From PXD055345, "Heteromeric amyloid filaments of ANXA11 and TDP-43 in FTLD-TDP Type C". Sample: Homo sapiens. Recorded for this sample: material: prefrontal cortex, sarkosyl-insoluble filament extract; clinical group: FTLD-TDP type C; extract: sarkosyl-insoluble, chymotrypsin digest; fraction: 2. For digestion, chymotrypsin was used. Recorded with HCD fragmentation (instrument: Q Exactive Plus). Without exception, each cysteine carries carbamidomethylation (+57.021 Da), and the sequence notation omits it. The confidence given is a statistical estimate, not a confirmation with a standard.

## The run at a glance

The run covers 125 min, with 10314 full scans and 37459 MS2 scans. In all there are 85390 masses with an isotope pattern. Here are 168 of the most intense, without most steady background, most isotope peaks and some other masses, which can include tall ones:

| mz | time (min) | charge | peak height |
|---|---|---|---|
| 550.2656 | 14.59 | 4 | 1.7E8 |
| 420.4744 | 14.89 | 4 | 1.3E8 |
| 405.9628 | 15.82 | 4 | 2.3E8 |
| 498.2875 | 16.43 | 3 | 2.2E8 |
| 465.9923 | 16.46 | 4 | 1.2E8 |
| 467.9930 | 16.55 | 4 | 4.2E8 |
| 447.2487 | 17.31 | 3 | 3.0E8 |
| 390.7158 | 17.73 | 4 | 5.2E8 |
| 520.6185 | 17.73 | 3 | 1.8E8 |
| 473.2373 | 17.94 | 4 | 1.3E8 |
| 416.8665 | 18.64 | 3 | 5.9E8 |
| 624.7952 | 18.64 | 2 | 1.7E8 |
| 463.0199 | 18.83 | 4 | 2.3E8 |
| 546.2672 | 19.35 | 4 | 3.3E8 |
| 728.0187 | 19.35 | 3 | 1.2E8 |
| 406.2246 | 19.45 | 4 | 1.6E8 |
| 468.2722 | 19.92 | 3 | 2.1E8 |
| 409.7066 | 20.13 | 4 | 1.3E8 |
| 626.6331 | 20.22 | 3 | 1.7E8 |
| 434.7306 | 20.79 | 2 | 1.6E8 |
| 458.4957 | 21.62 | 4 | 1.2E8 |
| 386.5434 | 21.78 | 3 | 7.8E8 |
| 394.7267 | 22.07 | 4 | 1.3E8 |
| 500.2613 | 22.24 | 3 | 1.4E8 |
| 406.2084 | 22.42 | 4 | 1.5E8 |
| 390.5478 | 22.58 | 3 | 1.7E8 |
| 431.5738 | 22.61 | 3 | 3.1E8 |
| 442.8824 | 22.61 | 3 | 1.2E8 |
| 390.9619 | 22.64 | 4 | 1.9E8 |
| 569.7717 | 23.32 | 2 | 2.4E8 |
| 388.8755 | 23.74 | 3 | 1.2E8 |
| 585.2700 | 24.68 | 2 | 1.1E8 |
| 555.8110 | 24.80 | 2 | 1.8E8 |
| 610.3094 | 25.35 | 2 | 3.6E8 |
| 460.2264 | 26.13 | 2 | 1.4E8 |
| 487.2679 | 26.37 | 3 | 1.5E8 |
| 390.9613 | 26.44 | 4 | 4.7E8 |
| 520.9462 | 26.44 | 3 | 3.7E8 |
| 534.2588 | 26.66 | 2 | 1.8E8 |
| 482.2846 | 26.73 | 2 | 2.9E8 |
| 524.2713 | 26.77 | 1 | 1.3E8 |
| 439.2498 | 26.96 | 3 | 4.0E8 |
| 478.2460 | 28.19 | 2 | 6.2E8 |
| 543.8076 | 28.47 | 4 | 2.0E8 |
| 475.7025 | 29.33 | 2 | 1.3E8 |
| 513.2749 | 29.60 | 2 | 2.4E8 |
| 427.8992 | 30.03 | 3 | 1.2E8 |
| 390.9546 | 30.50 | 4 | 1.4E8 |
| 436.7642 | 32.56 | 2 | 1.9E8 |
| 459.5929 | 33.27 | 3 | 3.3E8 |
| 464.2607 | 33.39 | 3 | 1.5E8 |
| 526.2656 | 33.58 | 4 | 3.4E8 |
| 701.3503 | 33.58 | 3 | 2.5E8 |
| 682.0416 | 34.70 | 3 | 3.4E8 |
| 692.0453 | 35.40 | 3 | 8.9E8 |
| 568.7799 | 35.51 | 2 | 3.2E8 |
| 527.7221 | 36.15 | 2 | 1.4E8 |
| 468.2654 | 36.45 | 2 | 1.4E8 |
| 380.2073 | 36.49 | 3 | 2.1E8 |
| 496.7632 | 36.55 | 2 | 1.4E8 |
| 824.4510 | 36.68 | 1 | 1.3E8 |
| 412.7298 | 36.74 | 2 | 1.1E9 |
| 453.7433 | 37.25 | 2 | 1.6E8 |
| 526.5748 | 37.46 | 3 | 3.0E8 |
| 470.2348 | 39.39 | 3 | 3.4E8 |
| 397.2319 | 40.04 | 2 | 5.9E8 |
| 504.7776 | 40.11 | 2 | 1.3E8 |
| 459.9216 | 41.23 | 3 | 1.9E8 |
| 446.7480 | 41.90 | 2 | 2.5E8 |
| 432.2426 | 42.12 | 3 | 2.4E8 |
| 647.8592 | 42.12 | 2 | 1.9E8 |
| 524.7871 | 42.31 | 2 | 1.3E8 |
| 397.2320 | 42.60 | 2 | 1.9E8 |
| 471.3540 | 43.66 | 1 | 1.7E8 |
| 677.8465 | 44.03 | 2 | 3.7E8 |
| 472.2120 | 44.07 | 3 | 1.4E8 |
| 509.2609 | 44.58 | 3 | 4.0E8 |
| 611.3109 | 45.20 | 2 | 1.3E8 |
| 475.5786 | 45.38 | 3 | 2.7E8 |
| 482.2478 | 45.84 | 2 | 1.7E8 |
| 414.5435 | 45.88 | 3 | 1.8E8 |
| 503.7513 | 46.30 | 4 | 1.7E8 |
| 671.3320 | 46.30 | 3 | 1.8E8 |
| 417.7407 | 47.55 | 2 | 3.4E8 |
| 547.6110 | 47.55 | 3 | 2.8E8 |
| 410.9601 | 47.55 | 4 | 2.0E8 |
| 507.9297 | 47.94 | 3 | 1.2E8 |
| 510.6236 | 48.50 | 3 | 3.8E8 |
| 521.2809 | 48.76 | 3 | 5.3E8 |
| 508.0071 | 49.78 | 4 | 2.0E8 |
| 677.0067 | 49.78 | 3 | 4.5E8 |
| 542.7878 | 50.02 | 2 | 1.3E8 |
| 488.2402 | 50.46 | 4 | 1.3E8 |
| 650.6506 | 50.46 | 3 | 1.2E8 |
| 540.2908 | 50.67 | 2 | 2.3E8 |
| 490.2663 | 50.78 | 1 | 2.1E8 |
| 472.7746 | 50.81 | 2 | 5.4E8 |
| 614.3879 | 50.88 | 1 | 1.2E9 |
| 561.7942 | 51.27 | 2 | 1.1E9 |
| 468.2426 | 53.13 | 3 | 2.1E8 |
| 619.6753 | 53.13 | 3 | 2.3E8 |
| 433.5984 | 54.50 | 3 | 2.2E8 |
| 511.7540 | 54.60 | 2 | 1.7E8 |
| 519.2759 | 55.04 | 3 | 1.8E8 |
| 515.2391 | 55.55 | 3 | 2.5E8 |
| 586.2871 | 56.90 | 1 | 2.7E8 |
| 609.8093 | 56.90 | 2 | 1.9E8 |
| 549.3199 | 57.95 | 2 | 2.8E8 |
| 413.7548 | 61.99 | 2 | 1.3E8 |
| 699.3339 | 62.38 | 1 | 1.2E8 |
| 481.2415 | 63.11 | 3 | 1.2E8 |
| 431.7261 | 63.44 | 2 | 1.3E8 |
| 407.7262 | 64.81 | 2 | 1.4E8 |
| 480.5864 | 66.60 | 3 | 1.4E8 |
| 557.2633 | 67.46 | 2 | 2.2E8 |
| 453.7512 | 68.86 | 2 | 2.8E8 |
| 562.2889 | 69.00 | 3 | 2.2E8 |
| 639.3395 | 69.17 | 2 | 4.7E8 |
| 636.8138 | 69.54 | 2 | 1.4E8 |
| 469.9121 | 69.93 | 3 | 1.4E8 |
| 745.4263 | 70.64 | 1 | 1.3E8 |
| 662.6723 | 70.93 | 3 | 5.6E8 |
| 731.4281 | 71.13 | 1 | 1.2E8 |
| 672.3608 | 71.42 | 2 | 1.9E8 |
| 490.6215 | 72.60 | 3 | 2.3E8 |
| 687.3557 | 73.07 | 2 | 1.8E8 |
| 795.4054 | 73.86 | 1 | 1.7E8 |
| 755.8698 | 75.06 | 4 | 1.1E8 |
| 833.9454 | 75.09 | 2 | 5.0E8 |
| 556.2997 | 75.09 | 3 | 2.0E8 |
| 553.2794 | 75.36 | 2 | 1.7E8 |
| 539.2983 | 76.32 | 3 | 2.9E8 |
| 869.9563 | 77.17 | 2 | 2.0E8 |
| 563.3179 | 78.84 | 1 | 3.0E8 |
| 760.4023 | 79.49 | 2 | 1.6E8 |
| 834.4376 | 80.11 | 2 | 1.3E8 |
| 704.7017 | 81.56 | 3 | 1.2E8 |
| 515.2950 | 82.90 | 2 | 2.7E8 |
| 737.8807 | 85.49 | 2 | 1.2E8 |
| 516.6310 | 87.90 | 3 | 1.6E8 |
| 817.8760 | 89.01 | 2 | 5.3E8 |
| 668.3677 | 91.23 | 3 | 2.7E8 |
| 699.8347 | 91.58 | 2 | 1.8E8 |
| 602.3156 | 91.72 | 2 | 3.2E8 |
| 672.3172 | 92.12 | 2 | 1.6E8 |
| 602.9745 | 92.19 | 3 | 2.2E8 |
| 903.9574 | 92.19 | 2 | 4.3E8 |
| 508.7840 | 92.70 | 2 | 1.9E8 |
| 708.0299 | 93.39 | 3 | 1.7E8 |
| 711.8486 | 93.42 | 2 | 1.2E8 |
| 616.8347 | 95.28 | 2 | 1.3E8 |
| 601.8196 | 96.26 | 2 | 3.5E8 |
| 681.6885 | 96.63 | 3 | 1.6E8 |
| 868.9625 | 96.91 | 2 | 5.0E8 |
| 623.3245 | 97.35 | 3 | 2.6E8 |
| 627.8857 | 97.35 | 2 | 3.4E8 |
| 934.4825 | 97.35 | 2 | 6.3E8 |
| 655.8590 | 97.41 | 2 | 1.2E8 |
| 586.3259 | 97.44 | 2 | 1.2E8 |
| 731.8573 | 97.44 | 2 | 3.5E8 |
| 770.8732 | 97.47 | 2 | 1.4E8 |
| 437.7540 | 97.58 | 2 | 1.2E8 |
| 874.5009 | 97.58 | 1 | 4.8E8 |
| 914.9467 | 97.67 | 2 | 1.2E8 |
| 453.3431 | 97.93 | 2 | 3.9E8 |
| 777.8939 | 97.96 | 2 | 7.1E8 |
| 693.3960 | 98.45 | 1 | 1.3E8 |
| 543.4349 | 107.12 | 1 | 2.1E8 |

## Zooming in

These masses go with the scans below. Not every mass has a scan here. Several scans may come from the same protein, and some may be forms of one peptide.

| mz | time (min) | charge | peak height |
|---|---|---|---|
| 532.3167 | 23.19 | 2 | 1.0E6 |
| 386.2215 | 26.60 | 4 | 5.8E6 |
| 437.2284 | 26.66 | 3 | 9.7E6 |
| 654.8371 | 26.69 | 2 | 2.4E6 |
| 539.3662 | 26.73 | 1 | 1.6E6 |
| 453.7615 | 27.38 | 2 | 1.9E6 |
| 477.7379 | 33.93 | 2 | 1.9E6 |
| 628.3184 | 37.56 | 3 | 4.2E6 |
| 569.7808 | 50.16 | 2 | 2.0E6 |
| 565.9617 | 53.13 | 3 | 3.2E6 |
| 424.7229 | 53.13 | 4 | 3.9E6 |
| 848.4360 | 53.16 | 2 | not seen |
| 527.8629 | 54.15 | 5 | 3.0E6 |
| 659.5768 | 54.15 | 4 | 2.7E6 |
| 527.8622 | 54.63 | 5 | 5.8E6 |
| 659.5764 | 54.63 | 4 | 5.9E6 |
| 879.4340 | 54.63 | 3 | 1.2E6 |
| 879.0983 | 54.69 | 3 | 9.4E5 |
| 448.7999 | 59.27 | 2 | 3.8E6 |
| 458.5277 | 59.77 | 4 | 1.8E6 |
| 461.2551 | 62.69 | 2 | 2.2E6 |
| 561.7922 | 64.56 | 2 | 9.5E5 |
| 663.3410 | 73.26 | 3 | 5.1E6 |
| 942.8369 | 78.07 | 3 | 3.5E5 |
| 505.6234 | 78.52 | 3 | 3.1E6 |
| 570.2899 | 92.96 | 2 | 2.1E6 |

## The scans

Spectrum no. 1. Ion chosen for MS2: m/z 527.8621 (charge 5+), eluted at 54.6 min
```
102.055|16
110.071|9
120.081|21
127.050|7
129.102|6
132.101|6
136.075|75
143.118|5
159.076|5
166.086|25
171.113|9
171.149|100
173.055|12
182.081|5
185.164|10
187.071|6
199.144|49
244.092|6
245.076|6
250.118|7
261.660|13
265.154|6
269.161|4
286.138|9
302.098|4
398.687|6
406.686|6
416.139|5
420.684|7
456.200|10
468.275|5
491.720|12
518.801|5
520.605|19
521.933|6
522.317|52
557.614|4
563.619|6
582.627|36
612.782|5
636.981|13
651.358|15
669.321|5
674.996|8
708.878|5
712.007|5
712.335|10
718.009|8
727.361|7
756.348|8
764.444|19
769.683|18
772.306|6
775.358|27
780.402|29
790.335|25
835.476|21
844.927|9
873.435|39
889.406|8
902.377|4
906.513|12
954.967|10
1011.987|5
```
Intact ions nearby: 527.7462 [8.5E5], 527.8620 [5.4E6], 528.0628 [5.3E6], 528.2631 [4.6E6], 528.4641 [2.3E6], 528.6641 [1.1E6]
Identified fragments: y1+ 132.10; y2+ 269.16; y4+ 522.32; y4++ 261.66; y5+ 651.36; y6+ 764.44; y7+ 835.48; y8+ 906.51; y14++ 780.40; y14+++ 520.61; y15++ 844.93; y15+++ 563.62; y16++ 873.44; y16+++ 582.63; y17++ 954.97; y17+++ 636.98; y18++ 1011.99; y18+++ 675.00; y19+++ 718.01; y20+++ 756.35; y21+++ 775.36; b2+ 199.14; b7+ 727.36; a2+ 171.15; int(IG-CO) 143.12; int(GE-CO) 159.08; int(IG) 171.11; int(GD) 173.06; int(GE) 187.07; int(EN) 244.09; int(DE) 245.08; int(IGD) 286.14; int(GDE) 302.10; int(GDEN) 416.14; immonium E 102.06; immonium H 110.07; immonium Y 136.08
Candidate: VVIGDENYGEGSSREHAALEPRHL - 99%
From: Aconitate hydratase, mitochondrial (ACO2, Q99798)

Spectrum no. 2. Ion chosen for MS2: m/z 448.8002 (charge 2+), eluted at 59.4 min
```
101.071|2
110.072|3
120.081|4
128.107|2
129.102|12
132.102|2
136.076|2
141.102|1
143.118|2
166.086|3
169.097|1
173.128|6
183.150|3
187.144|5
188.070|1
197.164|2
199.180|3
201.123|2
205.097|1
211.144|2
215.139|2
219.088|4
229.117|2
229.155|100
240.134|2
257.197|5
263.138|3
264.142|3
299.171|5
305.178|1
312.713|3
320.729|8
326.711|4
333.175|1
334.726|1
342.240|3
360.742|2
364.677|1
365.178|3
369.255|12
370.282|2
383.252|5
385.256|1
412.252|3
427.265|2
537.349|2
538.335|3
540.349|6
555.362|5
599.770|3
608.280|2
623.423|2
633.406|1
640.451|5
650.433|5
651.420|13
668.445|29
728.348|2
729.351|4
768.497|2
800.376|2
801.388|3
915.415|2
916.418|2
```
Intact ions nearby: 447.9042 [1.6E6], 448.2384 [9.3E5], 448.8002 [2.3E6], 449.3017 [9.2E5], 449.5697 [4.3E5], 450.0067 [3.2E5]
Identified fragments: y1+ 132.10; y2+ 229.16; y3+ 342.24; y7+ 768.50; b2+ 257.20; b3+ 385.26; b5+ 555.36; b6+ 668.45; b6++ 334.73; b7++ 383.25; y2-H2O+ 211.14; b5-H2O+ 537.35; b5-NH3+ 538.34; b6-H2O+ 650.43; b6-NH3+ 651.42; a6+ 640.45; int(QGL) 299.17; int(KQGL) 427.27; immonium Q 101.07
Candidate: KKQGLLPL - 99%
From: Aconitate hydratase, mitochondrial (ACO2, Q99798)

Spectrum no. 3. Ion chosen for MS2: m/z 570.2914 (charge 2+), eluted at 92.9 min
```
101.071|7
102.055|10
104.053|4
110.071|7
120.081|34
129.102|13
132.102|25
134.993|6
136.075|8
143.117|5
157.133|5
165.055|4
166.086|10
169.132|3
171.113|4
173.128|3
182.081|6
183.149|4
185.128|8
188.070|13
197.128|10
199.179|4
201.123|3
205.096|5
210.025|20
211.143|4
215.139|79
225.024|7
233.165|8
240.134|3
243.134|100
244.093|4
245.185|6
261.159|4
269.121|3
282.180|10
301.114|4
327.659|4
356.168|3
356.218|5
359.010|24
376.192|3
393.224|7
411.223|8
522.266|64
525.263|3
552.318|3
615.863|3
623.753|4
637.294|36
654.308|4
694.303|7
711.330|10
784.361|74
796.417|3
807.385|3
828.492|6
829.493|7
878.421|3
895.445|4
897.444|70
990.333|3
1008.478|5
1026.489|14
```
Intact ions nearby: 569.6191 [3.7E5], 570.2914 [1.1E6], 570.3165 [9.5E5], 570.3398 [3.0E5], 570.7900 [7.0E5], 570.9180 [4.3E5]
Identified fragments: y1+ 166.09; y3+ 393.22; y4+ 522.27; y5+ 637.29; y6+ 784.36; y7+ 897.44; y8+ 1026.49; b2+ 243.13; b3+ 356.22; y8-H2O+ 1008.48; a2+ 215.14; int(IF-CO) 233.17; int(IF) 261.16; immonium E 102.06; immonium F 120.08
Candidate: LEIFDERAF - 99%
From: Toll-interacting protein (TOLLIP, Q9H0E2)

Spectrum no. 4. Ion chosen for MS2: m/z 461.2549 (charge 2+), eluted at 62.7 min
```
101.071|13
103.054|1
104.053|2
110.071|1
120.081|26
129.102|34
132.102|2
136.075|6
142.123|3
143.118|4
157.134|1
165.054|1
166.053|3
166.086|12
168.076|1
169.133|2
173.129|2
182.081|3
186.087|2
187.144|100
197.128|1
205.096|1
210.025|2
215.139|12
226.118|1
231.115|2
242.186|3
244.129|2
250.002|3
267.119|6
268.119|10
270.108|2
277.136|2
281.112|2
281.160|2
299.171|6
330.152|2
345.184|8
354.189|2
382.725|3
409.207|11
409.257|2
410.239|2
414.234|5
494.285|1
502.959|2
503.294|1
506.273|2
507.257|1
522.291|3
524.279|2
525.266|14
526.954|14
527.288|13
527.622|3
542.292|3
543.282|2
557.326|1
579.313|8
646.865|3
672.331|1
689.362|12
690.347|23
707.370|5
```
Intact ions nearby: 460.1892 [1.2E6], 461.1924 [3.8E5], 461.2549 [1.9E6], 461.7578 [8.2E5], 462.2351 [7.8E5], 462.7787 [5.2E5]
Identified fragments: y1+ 166.09; y2+ 281.11; y3+ 409.21; y4+ 522.29; y5+ 579.31; y6+ 707.37; y6++ 354.19; b2+ 215.14; y6-H2O+ 689.36; y6-NH3+ 690.35; y6-H2O++ 345.18; b2-H2O+ 197.13; a2+ 187.14; int(QG) 186.09; int(LK) 242.19; int(KD) 244.13; int(IQG) 299.17; int(GLKD) 414.23; immonium Q 101.07; immonium F 120.08
Candidate: TIQGLKDF - 99%
From: Aconitate hydratase, mitochondrial (ACO2, Q99798)

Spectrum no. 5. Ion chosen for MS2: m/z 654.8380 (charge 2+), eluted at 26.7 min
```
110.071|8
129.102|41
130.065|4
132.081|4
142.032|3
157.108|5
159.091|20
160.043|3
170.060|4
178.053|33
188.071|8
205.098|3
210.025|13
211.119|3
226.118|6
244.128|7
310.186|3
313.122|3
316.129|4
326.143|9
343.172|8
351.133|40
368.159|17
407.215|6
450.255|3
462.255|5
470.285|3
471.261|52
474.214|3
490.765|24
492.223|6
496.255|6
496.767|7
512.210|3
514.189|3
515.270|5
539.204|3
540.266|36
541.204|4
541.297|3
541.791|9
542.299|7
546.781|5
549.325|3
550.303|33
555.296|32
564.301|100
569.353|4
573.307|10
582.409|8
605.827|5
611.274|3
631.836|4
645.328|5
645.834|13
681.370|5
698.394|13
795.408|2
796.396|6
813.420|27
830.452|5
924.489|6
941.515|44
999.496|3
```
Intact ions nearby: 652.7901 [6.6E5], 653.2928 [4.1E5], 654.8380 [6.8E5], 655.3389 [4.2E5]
Identified fragments: y2+ 368.16; y3+ 496.26; b4+ 470.29; b5+ 569.35; b6+ 698.39; b7+ 813.42; b7++ 407.22; b8+ 941.52; b8++ 471.26; b9++ 564.30; b6-NH3+ 681.37; b7-H2O+ 795.41; b7-NH3+ 796.40; b8-NH3+ 924.49; b8-H2O++ 462.26; b9-H2O++ 555.30; prec-H2O++ 645.83; int(DK) 244.13; immonium W 159.09
Candidate: RQGKVEDKWY - 99%
From: Toll-interacting protein (TOLLIP, Q9H0E2)

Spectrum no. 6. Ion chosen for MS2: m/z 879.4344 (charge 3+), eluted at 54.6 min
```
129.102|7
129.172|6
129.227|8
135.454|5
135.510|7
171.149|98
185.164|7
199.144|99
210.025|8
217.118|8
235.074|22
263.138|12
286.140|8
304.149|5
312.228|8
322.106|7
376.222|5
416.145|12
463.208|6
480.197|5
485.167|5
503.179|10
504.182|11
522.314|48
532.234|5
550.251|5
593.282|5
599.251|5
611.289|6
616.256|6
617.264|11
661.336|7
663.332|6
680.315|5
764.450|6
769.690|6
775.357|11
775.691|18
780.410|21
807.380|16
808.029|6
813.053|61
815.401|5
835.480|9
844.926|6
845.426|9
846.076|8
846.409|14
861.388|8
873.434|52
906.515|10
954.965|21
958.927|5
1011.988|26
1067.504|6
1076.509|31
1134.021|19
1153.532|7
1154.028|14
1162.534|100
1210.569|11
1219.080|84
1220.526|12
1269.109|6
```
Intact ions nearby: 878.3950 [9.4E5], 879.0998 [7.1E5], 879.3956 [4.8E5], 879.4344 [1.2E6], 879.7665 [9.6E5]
Identified fragments: y4+ 522.31; y6+ 764.45; y7+ 835.48; y8+ 906.52; y14++ 780.41; y15++ 844.93; y16++ 873.43; y17++ 954.97; y18++ 1011.99; y20++ 1134.02; y21++ 1162.53; y21+++ 775.36; y22++ 1219.08; y22+++ 813.05; y23+++ 846.08; b2+ 199.14; b3+ 312.23; b12+ 1220.53; y19-H2O++ 1067.50; y21-H2O++ 1153.53; y21-NH3++ 1154.03; y22-NH3++ 1210.57; a2+ 171.15; int(IGD) 286.14; y21+++ M+1 775.69; y15++ M+1 845.43; y23+++ M+1 846.41
Candidate: VVIGDENYGEGSSREHAALEPRHL at M+1 - 99%
From: Aconitate hydratase, mitochondrial (ACO2, Q99798)

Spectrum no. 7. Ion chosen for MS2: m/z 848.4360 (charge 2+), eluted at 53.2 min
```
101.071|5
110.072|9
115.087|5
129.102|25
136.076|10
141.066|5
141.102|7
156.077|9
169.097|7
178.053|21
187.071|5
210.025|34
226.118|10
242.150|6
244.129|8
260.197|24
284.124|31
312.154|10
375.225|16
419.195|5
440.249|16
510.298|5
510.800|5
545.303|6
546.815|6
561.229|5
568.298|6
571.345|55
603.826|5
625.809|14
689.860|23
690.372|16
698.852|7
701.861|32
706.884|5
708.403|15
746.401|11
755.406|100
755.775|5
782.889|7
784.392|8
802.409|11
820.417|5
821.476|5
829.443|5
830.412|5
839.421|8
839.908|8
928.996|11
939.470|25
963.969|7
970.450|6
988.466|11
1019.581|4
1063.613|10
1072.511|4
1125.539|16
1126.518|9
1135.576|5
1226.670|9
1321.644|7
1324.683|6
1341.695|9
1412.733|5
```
Identified fragments: y2+ 260.20; y3+ 375.23; y5+ 571.35; y6+ 708.40; y7+ 821.48; y9+ 1063.61; y10+ 1226.67; y11+ 1341.70; y12+ 1412.73; y12++ 706.88; y13++ 755.41; b2+ 187.07; b3+ 284.12; b9+ 988.47; b10+ 1125.54; b12+ 1321.64; b14++ 782.89; y11-NH3+ 1324.68; y13-H2O++ 746.40; b9-H2O+ 970.45; prec-H2O++ 839.42; int(PA-CO) 141.10; int(PA) 169.10; int(DK) 244.13; int(PVD) 312.15; int(PVDK) 440.25; int(PADYN) 561.23; immonium H 110.07; immonium Y 136.08
Candidate: ADPADYNKIHPVDKL - 99%
From: Aconitate hydratase, mitochondrial (ACO2, Q99798)

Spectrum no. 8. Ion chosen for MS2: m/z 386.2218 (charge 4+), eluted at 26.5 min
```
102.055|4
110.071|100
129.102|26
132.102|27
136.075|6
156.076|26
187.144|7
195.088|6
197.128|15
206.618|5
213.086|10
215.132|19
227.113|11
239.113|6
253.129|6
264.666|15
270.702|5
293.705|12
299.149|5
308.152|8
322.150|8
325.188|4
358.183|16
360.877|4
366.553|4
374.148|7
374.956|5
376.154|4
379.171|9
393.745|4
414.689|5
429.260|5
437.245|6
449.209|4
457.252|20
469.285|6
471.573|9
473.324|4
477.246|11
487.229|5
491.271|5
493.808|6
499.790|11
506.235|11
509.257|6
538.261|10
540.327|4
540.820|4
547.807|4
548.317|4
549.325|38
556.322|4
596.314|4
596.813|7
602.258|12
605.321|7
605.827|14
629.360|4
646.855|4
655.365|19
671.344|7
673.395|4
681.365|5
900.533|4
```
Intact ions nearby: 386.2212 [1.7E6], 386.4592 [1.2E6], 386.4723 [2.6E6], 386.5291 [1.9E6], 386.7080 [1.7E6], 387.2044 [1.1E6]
Identified fragments: none made
Candidate: no peptide assigned

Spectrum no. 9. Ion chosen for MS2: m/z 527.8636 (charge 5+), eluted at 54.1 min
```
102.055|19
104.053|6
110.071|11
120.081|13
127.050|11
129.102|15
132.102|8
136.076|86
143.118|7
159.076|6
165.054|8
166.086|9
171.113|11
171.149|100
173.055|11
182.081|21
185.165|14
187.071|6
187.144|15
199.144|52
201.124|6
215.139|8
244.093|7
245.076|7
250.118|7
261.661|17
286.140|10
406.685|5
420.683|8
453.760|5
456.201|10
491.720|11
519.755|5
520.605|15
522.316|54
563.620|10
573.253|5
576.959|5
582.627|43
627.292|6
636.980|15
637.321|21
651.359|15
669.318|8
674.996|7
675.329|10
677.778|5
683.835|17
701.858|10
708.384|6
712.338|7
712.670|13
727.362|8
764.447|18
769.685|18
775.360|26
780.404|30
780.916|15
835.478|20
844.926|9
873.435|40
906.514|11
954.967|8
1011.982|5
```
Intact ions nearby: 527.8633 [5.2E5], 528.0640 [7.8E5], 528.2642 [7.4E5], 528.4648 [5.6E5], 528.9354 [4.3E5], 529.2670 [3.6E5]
Same precursor as scan 1. Recurring here: that scan's y15+++, y16++, y16+++, y17++, y17+++, y18++, y18+++ and y21+++.
Identified fragments: y1+ 132.10; y4+ 522.32; y4++ 261.66; y5+ 651.36; y6+ 764.45; y7+ 835.48; y8+ 906.51; y8++ 453.76; y12++ 708.38; y14++ 780.40; y14+++ 520.61; y15++ 844.93; y15+++ 563.62; y16++ 873.44; y16+++ 582.63; y17++ 954.97; y17+++ 636.98; y18++ 1011.98; y18+++ 675.00; y21+++ 775.36; b2+ 199.14; b7+ 727.36; a2+ 171.15; int(IG-CO) 143.12; int(GE-CO) 159.08; int(IG) 171.11; int(GD) 173.06; int(GE) 187.07; int(EN) 244.09; int(DE) 245.08; int(IGD) 286.14; immonium E 102.06; immonium H 110.07; immonium Y 136.08; y18+++ M+1 675.33
Candidate: VVIGDENYGEGSSREHAALEPRHL - 99%
From: Aconitate hydratase, mitochondrial (ACO2, Q99798)

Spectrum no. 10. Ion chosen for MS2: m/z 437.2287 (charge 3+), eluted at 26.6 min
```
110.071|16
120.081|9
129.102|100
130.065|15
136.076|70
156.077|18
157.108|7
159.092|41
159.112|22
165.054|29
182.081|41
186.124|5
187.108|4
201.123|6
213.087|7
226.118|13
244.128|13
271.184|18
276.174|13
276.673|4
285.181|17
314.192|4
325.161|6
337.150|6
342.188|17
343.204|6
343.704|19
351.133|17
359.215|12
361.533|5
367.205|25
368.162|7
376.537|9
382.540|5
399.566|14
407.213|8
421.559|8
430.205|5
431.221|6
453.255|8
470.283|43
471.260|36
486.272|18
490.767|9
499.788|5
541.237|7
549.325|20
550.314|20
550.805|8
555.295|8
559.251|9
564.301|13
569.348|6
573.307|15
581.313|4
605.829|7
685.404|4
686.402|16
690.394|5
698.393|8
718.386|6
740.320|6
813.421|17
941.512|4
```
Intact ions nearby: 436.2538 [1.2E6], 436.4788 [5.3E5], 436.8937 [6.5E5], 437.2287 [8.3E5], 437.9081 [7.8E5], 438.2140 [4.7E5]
Identified fragments: y1+ 182.08; y2+ 368.16; y5+ 740.32; b3+ 342.19; b4+ 470.28; b5+ 569.35; b5++ 285.18; b6+ 698.39; b7+ 813.42; b7++ 407.21; b8+ 941.51; b8++ 471.26; b9++ 564.30; b3-NH3+ 325.16; b4-NH3+ 453.26; b5-H2O++ 276.17; b9-H2O++ 555.30; a3+ 314.19; prec-NH3+++ 431.22; int(GK) 186.12; int(DK) 244.13; int(DKW) 430.21; int(EDKW) 559.25; immonium Y 136.08; immonium W 159.09
Candidate: RQGKVEDKWY at M+1 - 99%
From: Toll-interacting protein (TOLLIP, Q9H0E2)

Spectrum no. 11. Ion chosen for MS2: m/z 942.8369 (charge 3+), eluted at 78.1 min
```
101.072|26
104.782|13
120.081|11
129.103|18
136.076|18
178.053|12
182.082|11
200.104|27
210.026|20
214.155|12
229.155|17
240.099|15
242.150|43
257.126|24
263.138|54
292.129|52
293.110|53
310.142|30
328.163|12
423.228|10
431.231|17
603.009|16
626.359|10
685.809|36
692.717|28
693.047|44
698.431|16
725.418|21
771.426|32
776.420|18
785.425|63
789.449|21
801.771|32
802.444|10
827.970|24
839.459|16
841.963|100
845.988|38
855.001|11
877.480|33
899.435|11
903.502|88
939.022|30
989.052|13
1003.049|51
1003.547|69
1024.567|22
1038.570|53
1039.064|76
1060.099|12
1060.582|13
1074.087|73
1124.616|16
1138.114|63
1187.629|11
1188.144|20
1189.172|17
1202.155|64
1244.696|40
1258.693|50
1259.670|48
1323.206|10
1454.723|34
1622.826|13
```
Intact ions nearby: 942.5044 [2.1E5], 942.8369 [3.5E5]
Identified fragments: y1+ 182.08; y2+ 310.14; y3+ 423.23; b12++ 725.42; b13++ 789.45; b14++ 845.99; b15++ 903.50; b16++ 939.02; b17++ 1003.05; b18++ 1038.57; b19++ 1074.09; b20++ 1138.11; b21++ 1202.16; b22++ 1258.69; y2-H2O+ 292.13; y2-NH3+ 293.11; int(AQQ) 328.16; immonium Q 101.07; immonium Y 136.08; b17++ M+1 1003.55; b18++ M+1 1039.06
Candidate: LRITPTQQQRQVQLDAQAAQQLQY at M+1 - 99%
From: Toll-interacting protein (TOLLIP, Q9H0E2)

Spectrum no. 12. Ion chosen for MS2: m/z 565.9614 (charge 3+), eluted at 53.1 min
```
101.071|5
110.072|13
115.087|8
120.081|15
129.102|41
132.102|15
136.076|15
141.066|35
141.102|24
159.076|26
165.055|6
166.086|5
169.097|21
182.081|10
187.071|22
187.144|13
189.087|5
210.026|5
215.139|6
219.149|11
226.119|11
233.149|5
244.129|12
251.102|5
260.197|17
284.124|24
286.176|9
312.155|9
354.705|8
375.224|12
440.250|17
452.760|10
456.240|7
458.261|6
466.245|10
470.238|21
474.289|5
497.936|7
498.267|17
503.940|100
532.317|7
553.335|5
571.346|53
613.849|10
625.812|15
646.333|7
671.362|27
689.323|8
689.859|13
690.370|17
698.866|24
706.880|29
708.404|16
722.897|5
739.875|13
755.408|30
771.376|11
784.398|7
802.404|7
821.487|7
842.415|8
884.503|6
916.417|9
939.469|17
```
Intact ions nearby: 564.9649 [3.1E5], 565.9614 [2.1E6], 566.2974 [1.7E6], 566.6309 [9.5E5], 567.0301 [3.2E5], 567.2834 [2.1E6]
Same neutral mass as scan 7, in a different charge state and at about the same time. Shared peaks include scan 7's b3+, y2+, y3+, y5+, y6+, y7+, y12++ and y13++.
Identified fragments: y1+ 132.10; y2+ 260.20; y3+ 375.22; y4+ 474.29; y5+ 571.35; y5++ 286.18; y6+ 708.40; y6++ 354.71; y7+ 821.49; y9++ 532.32; y10++ 613.85; y11++ 671.36; y12++ 706.88; y13++ 755.41; y13+++ 503.94; b2+ 187.07; b3+ 284.12; y5-H2O+ 553.34; a2+ 159.08; int(PVD) 312.16; int(PVDK) 440.25; int(PADYNK) 689.32; immonium H 110.07; immonium Y 136.08
Candidate: ADPADYNKIHPVDKL - 99%
From: Aconitate hydratase, mitochondrial (ACO2, Q99798)

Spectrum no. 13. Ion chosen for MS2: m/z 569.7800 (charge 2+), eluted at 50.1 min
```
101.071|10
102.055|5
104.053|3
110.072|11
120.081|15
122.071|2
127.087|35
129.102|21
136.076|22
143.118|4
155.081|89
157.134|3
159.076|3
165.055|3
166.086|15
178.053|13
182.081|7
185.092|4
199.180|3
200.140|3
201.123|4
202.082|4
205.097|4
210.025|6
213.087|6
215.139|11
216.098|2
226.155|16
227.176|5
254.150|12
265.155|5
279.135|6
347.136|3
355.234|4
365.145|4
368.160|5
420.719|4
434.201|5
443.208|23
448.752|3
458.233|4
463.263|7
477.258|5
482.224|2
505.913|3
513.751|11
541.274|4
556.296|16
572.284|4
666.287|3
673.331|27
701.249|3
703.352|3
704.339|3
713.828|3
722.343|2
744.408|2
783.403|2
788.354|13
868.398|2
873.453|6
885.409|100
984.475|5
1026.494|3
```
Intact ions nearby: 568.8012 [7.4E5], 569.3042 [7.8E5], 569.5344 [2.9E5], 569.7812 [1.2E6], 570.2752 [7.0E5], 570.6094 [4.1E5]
Identified fragments: y1+ 182.08; y4+ 572.28; y5+ 673.33; y6+ 788.35; y7+ 885.41; y7++ 443.21; y8+ 984.48; y9++ 541.27; b2+ 155.08; b3+ 254.15; y7-H2O++ 434.20; a2+ 127.09; a3+ 226.16; int(PD-CO) 185.09; int(PD) 213.09; int(PDTARY) 704.34; immonium Y 136.08
Candidate: GPVPDTARYY - 99%
From: Aconitate hydratase, mitochondrial (ACO2, Q99798)

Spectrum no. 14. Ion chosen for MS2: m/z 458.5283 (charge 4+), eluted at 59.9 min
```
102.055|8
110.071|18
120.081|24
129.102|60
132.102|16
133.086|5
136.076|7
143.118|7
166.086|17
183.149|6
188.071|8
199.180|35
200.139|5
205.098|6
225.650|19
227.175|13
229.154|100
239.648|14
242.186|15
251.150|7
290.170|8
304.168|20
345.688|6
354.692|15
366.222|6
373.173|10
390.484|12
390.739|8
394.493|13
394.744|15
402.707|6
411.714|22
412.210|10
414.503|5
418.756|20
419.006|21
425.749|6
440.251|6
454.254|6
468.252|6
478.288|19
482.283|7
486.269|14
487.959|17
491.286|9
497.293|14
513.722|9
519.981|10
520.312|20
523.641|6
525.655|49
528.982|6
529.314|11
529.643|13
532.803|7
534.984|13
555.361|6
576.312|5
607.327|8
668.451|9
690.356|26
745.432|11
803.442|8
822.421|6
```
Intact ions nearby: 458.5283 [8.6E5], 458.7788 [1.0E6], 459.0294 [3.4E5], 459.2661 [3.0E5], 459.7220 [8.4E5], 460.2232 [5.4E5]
Identified fragments: y1+ 132.10; y2+ 229.15; b4+ 478.29; b4++ 239.65; b5+ 607.33; b5++ 304.17; b6++ 354.69; b7+ 822.42; b7++ 411.71; b8++ 468.25; b13++ 745.43; b13+++ 497.29; b14+++ 534.98; b6-H2O++ 345.69; b7-H2O++ 402.71; immonium E 102.06; immonium H 110.07
Candidate: ARIHETNLKKQGLLPL - 99%
From: Aconitate hydratase, mitochondrial (ACO2, Q99798)

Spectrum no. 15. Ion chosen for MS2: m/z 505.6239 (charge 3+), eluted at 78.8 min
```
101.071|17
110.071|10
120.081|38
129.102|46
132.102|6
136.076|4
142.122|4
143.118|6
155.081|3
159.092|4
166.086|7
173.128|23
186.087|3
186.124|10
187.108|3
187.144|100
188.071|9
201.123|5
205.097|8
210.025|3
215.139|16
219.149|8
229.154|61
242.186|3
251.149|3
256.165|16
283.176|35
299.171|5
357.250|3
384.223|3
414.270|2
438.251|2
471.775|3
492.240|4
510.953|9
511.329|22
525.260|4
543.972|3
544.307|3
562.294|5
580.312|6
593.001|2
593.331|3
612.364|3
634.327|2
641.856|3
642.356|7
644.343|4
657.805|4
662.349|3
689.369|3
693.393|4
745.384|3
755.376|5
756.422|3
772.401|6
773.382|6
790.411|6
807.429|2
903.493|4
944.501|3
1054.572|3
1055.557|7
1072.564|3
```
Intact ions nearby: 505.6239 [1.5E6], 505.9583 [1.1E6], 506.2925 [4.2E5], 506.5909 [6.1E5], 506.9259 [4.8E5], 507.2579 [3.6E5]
Identified fragments: y1+ 132.10; y2+ 229.15; y3+ 357.25; y4+ 414.27; y5++ 256.17; b2+ 215.14; b7+ 756.42; b8+ 903.49; y12-H2O++ 641.86; y12-NH3++ 642.36; a2+ 187.14; int(PG) 155.08; int(QG) 186.09; int(GK) 186.12; int(LK) 242.19; int(PGK) 283.18; int(IQG) 299.17; int(TPGK) 384.22; immonium Q 101.07; immonium F 120.08
Candidate: TIQGLKDFTPGKPL - 99%
From: Aconitate hydratase, mitochondrial (ACO2, Q99798)

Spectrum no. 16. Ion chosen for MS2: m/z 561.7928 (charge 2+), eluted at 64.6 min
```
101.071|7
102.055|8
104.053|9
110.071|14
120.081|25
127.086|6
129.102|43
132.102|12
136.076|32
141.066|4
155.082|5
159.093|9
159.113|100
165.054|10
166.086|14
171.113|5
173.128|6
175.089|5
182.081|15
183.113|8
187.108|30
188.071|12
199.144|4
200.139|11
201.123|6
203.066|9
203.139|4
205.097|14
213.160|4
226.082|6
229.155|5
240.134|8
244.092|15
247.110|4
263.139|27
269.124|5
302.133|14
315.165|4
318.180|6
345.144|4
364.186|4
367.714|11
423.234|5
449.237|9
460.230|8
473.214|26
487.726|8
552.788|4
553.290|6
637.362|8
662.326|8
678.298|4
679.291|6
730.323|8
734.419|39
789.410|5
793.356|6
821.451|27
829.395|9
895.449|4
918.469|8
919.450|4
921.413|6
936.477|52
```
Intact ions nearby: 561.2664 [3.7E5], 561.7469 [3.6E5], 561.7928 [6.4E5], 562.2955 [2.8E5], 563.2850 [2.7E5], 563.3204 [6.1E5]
Identified fragments: y1+ 166.09; y3+ 423.23; y5+ 637.36; y6+ 734.42; y6++ 367.71; y7+ 821.45; y8+ 936.48; b2+ 187.11; b3+ 302.13; y8-H2O+ 918.47; y8-NH3+ 919.45; y8-NH3++ 460.23; a2+ 159.11; prec-H2O++ 552.79; int(DS) 203.07; immonium F 120.08; prec-H2O++ M+1 553.29
Candidate: SVDSPTLTRF - 99%
From: Cytochrome b (MT-CYB, P00156)

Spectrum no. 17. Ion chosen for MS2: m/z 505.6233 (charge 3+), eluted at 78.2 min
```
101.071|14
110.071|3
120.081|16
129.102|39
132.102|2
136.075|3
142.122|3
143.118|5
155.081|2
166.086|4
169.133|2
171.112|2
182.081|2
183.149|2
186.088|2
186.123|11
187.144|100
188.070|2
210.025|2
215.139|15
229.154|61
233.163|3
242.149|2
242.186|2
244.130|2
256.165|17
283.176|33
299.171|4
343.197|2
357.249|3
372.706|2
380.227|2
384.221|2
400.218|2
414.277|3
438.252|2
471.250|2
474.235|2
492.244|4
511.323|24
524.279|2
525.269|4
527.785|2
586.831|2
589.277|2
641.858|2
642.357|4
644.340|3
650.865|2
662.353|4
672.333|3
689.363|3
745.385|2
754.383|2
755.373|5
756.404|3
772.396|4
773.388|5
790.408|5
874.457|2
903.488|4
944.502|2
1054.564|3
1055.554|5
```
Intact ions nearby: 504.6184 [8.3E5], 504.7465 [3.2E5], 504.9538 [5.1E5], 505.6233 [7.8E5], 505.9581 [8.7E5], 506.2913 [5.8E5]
The same precursor as scan 15. Recurring here: scan 15's b2+, b8+, y1+, y2+, y3+ and y5++.
Identified fragments: y1+ 132.10; y2+ 229.15; y3+ 357.25; y5+ 511.32; y5++ 256.17; y7++ 380.23; y8+ 874.46; y11++ 586.83; y12++ 650.87; b2+ 215.14; b3+ 343.20; b4+ 400.22; b8+ 903.49; y12-H2O++ 641.86; y12-NH3++ 642.36; a2+ 187.14; int(GL-CO) 143.12; int(PG) 155.08; int(GL) 171.11; int(QG) 186.09; int(GK) 186.12; int(IQ) 242.15; int(LK) 242.19; int(KD) 244.13; int(PGK) 283.18; int(IQG) 299.17; int(TPGK) 384.22; int(KDFT) 492.24; immonium Q 101.07; immonium F 120.08
Candidate: TIQGLKDFTPGKPL - 99%
From: Aconitate hydratase, mitochondrial (ACO2, Q99798)

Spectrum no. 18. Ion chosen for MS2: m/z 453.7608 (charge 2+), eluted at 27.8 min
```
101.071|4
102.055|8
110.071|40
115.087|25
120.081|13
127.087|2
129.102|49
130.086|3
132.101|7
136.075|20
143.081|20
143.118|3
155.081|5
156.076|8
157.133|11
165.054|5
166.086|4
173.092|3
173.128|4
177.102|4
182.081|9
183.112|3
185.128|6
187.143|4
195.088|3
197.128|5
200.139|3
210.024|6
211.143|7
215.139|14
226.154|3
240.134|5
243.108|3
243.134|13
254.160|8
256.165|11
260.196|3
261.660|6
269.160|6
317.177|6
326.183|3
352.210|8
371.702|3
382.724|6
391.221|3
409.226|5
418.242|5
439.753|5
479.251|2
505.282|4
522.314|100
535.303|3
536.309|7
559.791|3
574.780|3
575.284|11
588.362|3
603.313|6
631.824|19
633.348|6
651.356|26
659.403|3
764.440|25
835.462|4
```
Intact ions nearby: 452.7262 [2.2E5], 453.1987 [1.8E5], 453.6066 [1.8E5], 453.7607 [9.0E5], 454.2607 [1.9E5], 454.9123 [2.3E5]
Compared with scan 1, this peptide measures about 1728.77 Da lighter. Recurring here: that scan's y1+, y2+, y4+, y4++, y5+ and y6+.
Identified fragments: y1+ 132.10; y2+ 269.16; y4+ 522.31; y4++ 261.66; y5+ 651.36; y5++ 326.18; y6+ 764.44; y6++ 382.72; y7++ 418.24; b2+ 143.08; b3+ 256.17; y4-NH3+ 505.28; y5-H2O+ 633.35; y5-H2O++ 317.18; a2+ 115.09; int(AL-CO) 157.13; int(AL) 185.13; int(LE-CO) 215.14; int(LE) 243.13; int(PR) 254.16; int(PRH) 391.22; immonium E 102.06; immonium H 110.07
Candidate: AALEPRHL - 99%
From: Aconitate hydratase, mitochondrial (ACO2, Q99798)

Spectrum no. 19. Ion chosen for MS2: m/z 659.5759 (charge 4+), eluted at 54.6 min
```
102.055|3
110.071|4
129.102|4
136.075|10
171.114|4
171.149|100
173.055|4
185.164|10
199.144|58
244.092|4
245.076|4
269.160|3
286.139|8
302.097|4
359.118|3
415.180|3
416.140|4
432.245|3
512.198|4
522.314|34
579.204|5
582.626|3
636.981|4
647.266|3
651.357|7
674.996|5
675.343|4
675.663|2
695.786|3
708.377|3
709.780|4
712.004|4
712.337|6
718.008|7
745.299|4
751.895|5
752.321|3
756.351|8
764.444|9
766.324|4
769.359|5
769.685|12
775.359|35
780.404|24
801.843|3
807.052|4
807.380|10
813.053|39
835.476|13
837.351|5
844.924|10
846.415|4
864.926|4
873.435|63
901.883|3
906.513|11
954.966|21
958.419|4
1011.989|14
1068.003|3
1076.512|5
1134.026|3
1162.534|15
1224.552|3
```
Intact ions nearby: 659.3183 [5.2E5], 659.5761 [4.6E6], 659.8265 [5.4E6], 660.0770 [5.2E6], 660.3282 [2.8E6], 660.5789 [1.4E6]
Same neutral mass as scan 1, in a different charge state and at about the same time. The peaks in common include scan 1's y16+++, y17++, y17+++, y18++, y18+++, y19+++, y20+++ and y21+++.
Identified fragments: y2+ 269.16; y4+ 522.31; y5+ 651.36; y6+ 764.44; y7+ 835.48; y8+ 906.51; y12++ 708.38; y13++ 751.90; y14++ 780.40; y15++ 844.92; y16++ 873.44; y16+++ 582.63; y17++ 954.97; y17+++ 636.98; y18++ 1011.99; y18+++ 675.00; y19++ 1076.51; y19+++ 718.01; y20++ 1134.03; y20+++ 756.35; y21++ 1162.53; y21+++ 775.36; y22+++ 813.05; b2+ 199.14; y16-NH3++ 864.93; y19-NH3++ 1068.00; a2+ 171.15; int(IG) 171.11; int(GD) 173.06; int(EN) 244.09; int(DE) 245.08; int(IGD) 286.14; int(GDE) 302.10; int(DEN) 359.12; int(IGDE) 415.18; int(GDEN) 416.14; immonium E 102.06; immonium H 110.07; immonium Y 136.08
Candidate: VVIGDENYGEGSSREHAALEPRHL - 99%
From: Aconitate hydratase, mitochondrial (ACO2, Q99798)

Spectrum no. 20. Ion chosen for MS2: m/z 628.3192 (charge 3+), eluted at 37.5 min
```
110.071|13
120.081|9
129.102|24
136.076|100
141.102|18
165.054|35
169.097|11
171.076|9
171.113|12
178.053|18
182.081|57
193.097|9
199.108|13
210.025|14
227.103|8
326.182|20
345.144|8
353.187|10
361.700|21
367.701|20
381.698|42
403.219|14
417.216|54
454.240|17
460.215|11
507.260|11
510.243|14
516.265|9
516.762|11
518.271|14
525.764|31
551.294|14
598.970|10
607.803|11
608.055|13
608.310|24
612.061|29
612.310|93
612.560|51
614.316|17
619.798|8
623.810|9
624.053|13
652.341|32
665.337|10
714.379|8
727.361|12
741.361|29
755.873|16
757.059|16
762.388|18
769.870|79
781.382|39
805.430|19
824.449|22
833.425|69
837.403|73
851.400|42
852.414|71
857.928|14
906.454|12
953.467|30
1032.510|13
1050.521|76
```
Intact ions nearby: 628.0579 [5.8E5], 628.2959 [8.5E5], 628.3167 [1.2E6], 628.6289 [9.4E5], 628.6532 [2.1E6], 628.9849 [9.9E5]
Identified fragments: y5+ 652.34; y6+ 781.38; y7+ 852.41; y8+ 953.47; y9+ 1050.52; y9++ 525.76; y15++ 857.93; y16++ 906.45; b2+ 169.10; b4+ 454.24; b5+ 551.29; b6+ 608.31; b7++ 353.19; b8+ 833.43; b8++ 417.22; b10++ 516.27; y9-H2O+ 1032.51; y9-H2O++ 516.76; b10-H2O++ 507.26; a2+ 141.10; a8+ 805.43; immonium F 120.08
Candidate: APERPGPQPTAETTRQF - 99%
From: Beta-arrestin-1 (ARRB1, P49407)

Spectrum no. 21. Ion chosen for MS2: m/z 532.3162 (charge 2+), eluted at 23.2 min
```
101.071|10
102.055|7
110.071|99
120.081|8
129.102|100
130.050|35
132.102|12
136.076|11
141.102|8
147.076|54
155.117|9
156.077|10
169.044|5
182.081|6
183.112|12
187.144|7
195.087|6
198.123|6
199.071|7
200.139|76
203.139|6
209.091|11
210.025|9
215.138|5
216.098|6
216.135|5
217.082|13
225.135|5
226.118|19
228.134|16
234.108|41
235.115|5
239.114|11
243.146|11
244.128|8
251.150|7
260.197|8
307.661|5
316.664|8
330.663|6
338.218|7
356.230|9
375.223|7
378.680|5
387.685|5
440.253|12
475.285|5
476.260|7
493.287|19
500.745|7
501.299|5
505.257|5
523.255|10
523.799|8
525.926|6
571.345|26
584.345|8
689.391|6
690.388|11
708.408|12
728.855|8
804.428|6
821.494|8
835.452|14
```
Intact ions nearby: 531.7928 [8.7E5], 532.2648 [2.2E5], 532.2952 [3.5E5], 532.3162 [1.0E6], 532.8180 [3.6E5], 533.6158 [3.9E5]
Relative to scan 7, the neutral mass is about 632.24 Da lighter. Recurring here: scan 7's y2+, y3+, y5+, y6+ and y7+. Shifted by that mass: that scan's b9+ to 356.23 (b3+ here), b10+ to 493.29 (b4+ here).
Identified fragments: y1+ 132.10; y2+ 260.20; y3+ 375.22; y5+ 571.35; y6+ 708.41; y7+ 821.49; b2+ 243.15; b3+ 356.23; b4+ 493.29; b7+ 804.43; y6-H2O+ 690.39; b2-H2O+ 225.14; b2-NH3+ 226.12; b3-H2O+ 338.22; b4-H2O+ 475.29; b4-NH3+ 476.26; prec-NH3++ 523.80; int(PVDK) 440.25; immonium H 110.07
Candidate: NKIHPVDKL - 99%
From: Aconitate hydratase, mitochondrial (ACO2, Q99798)

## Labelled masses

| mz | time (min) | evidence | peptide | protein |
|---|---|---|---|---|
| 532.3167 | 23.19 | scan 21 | NKIHPVDKL | ACO2 |
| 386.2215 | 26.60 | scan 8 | unknown | - |
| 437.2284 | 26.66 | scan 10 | RQGKVEDKWY at M+1 | TOLLIP |
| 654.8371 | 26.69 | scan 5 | RQGKVEDKWY | TOLLIP |
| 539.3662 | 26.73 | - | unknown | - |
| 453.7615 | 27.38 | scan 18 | AALEPRHL | ACO2 |
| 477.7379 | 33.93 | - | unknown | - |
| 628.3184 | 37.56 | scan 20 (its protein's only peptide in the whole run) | APERPGPQPTAETTRQF | ARRB1 (rests on one peptide) |
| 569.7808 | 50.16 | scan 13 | GPVPDTARYY | ACO2 |
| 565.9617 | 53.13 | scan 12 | ADPADYNKIHPVDKL | ACO2 |
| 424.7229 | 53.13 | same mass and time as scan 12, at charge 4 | ADPADYNKIHPVDKL | ACO2 |
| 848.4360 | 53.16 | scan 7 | ADPADYNKIHPVDKL | ACO2 |
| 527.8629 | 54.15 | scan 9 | VVIGDENYGEGSSREHAALEPRHL | ACO2 |
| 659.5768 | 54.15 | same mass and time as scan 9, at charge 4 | VVIGDENYGEGSSREHAALEPRHL | ACO2 |
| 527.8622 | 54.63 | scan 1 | VVIGDENYGEGSSREHAALEPRHL | ACO2 |
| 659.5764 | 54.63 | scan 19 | VVIGDENYGEGSSREHAALEPRHL | ACO2 |
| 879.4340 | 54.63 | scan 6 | VVIGDENYGEGSSREHAALEPRHL at M+1 | ACO2 |
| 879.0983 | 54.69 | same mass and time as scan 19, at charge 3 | VVIGDENYGEGSSREHAALEPRHL | ACO2 |
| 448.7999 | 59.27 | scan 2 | KKQGLLPL | ACO2 |
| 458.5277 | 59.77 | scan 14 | ARIHETNLKKQGLLPL | ACO2 |
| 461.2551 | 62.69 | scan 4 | TIQGLKDF | ACO2 |
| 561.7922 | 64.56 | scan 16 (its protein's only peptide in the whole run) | SVDSPTLTRF | MT-CYB (rests on one peptide) |
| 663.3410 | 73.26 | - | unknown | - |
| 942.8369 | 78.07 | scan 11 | LRITPTQQQRQVQLDAQAAQQLQY at M+1 | TOLLIP |
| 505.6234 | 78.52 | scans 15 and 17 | TIQGLKDFTPGKPL | ACO2 |
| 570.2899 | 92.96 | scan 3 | LEIFDERAF | TOLLIP |

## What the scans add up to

- Scans 1, 2, 4, 6, 7, 9, 12, 13, 14, 15, 17, 18, 19 and 21: 9 peptides of Aconitate hydratase, mitochondrial (ACO2, Q99798). These scans cover residues 641-650, 658-681, 692-707 and 710-738 of its 780 residues.
- Scans 3, 5, 10 and 11: 3 peptides of Toll-interacting protein (TOLLIP, Q9H0E2). These scans cover residues 22-45, 117-125 and 143-152 of its 274 residues.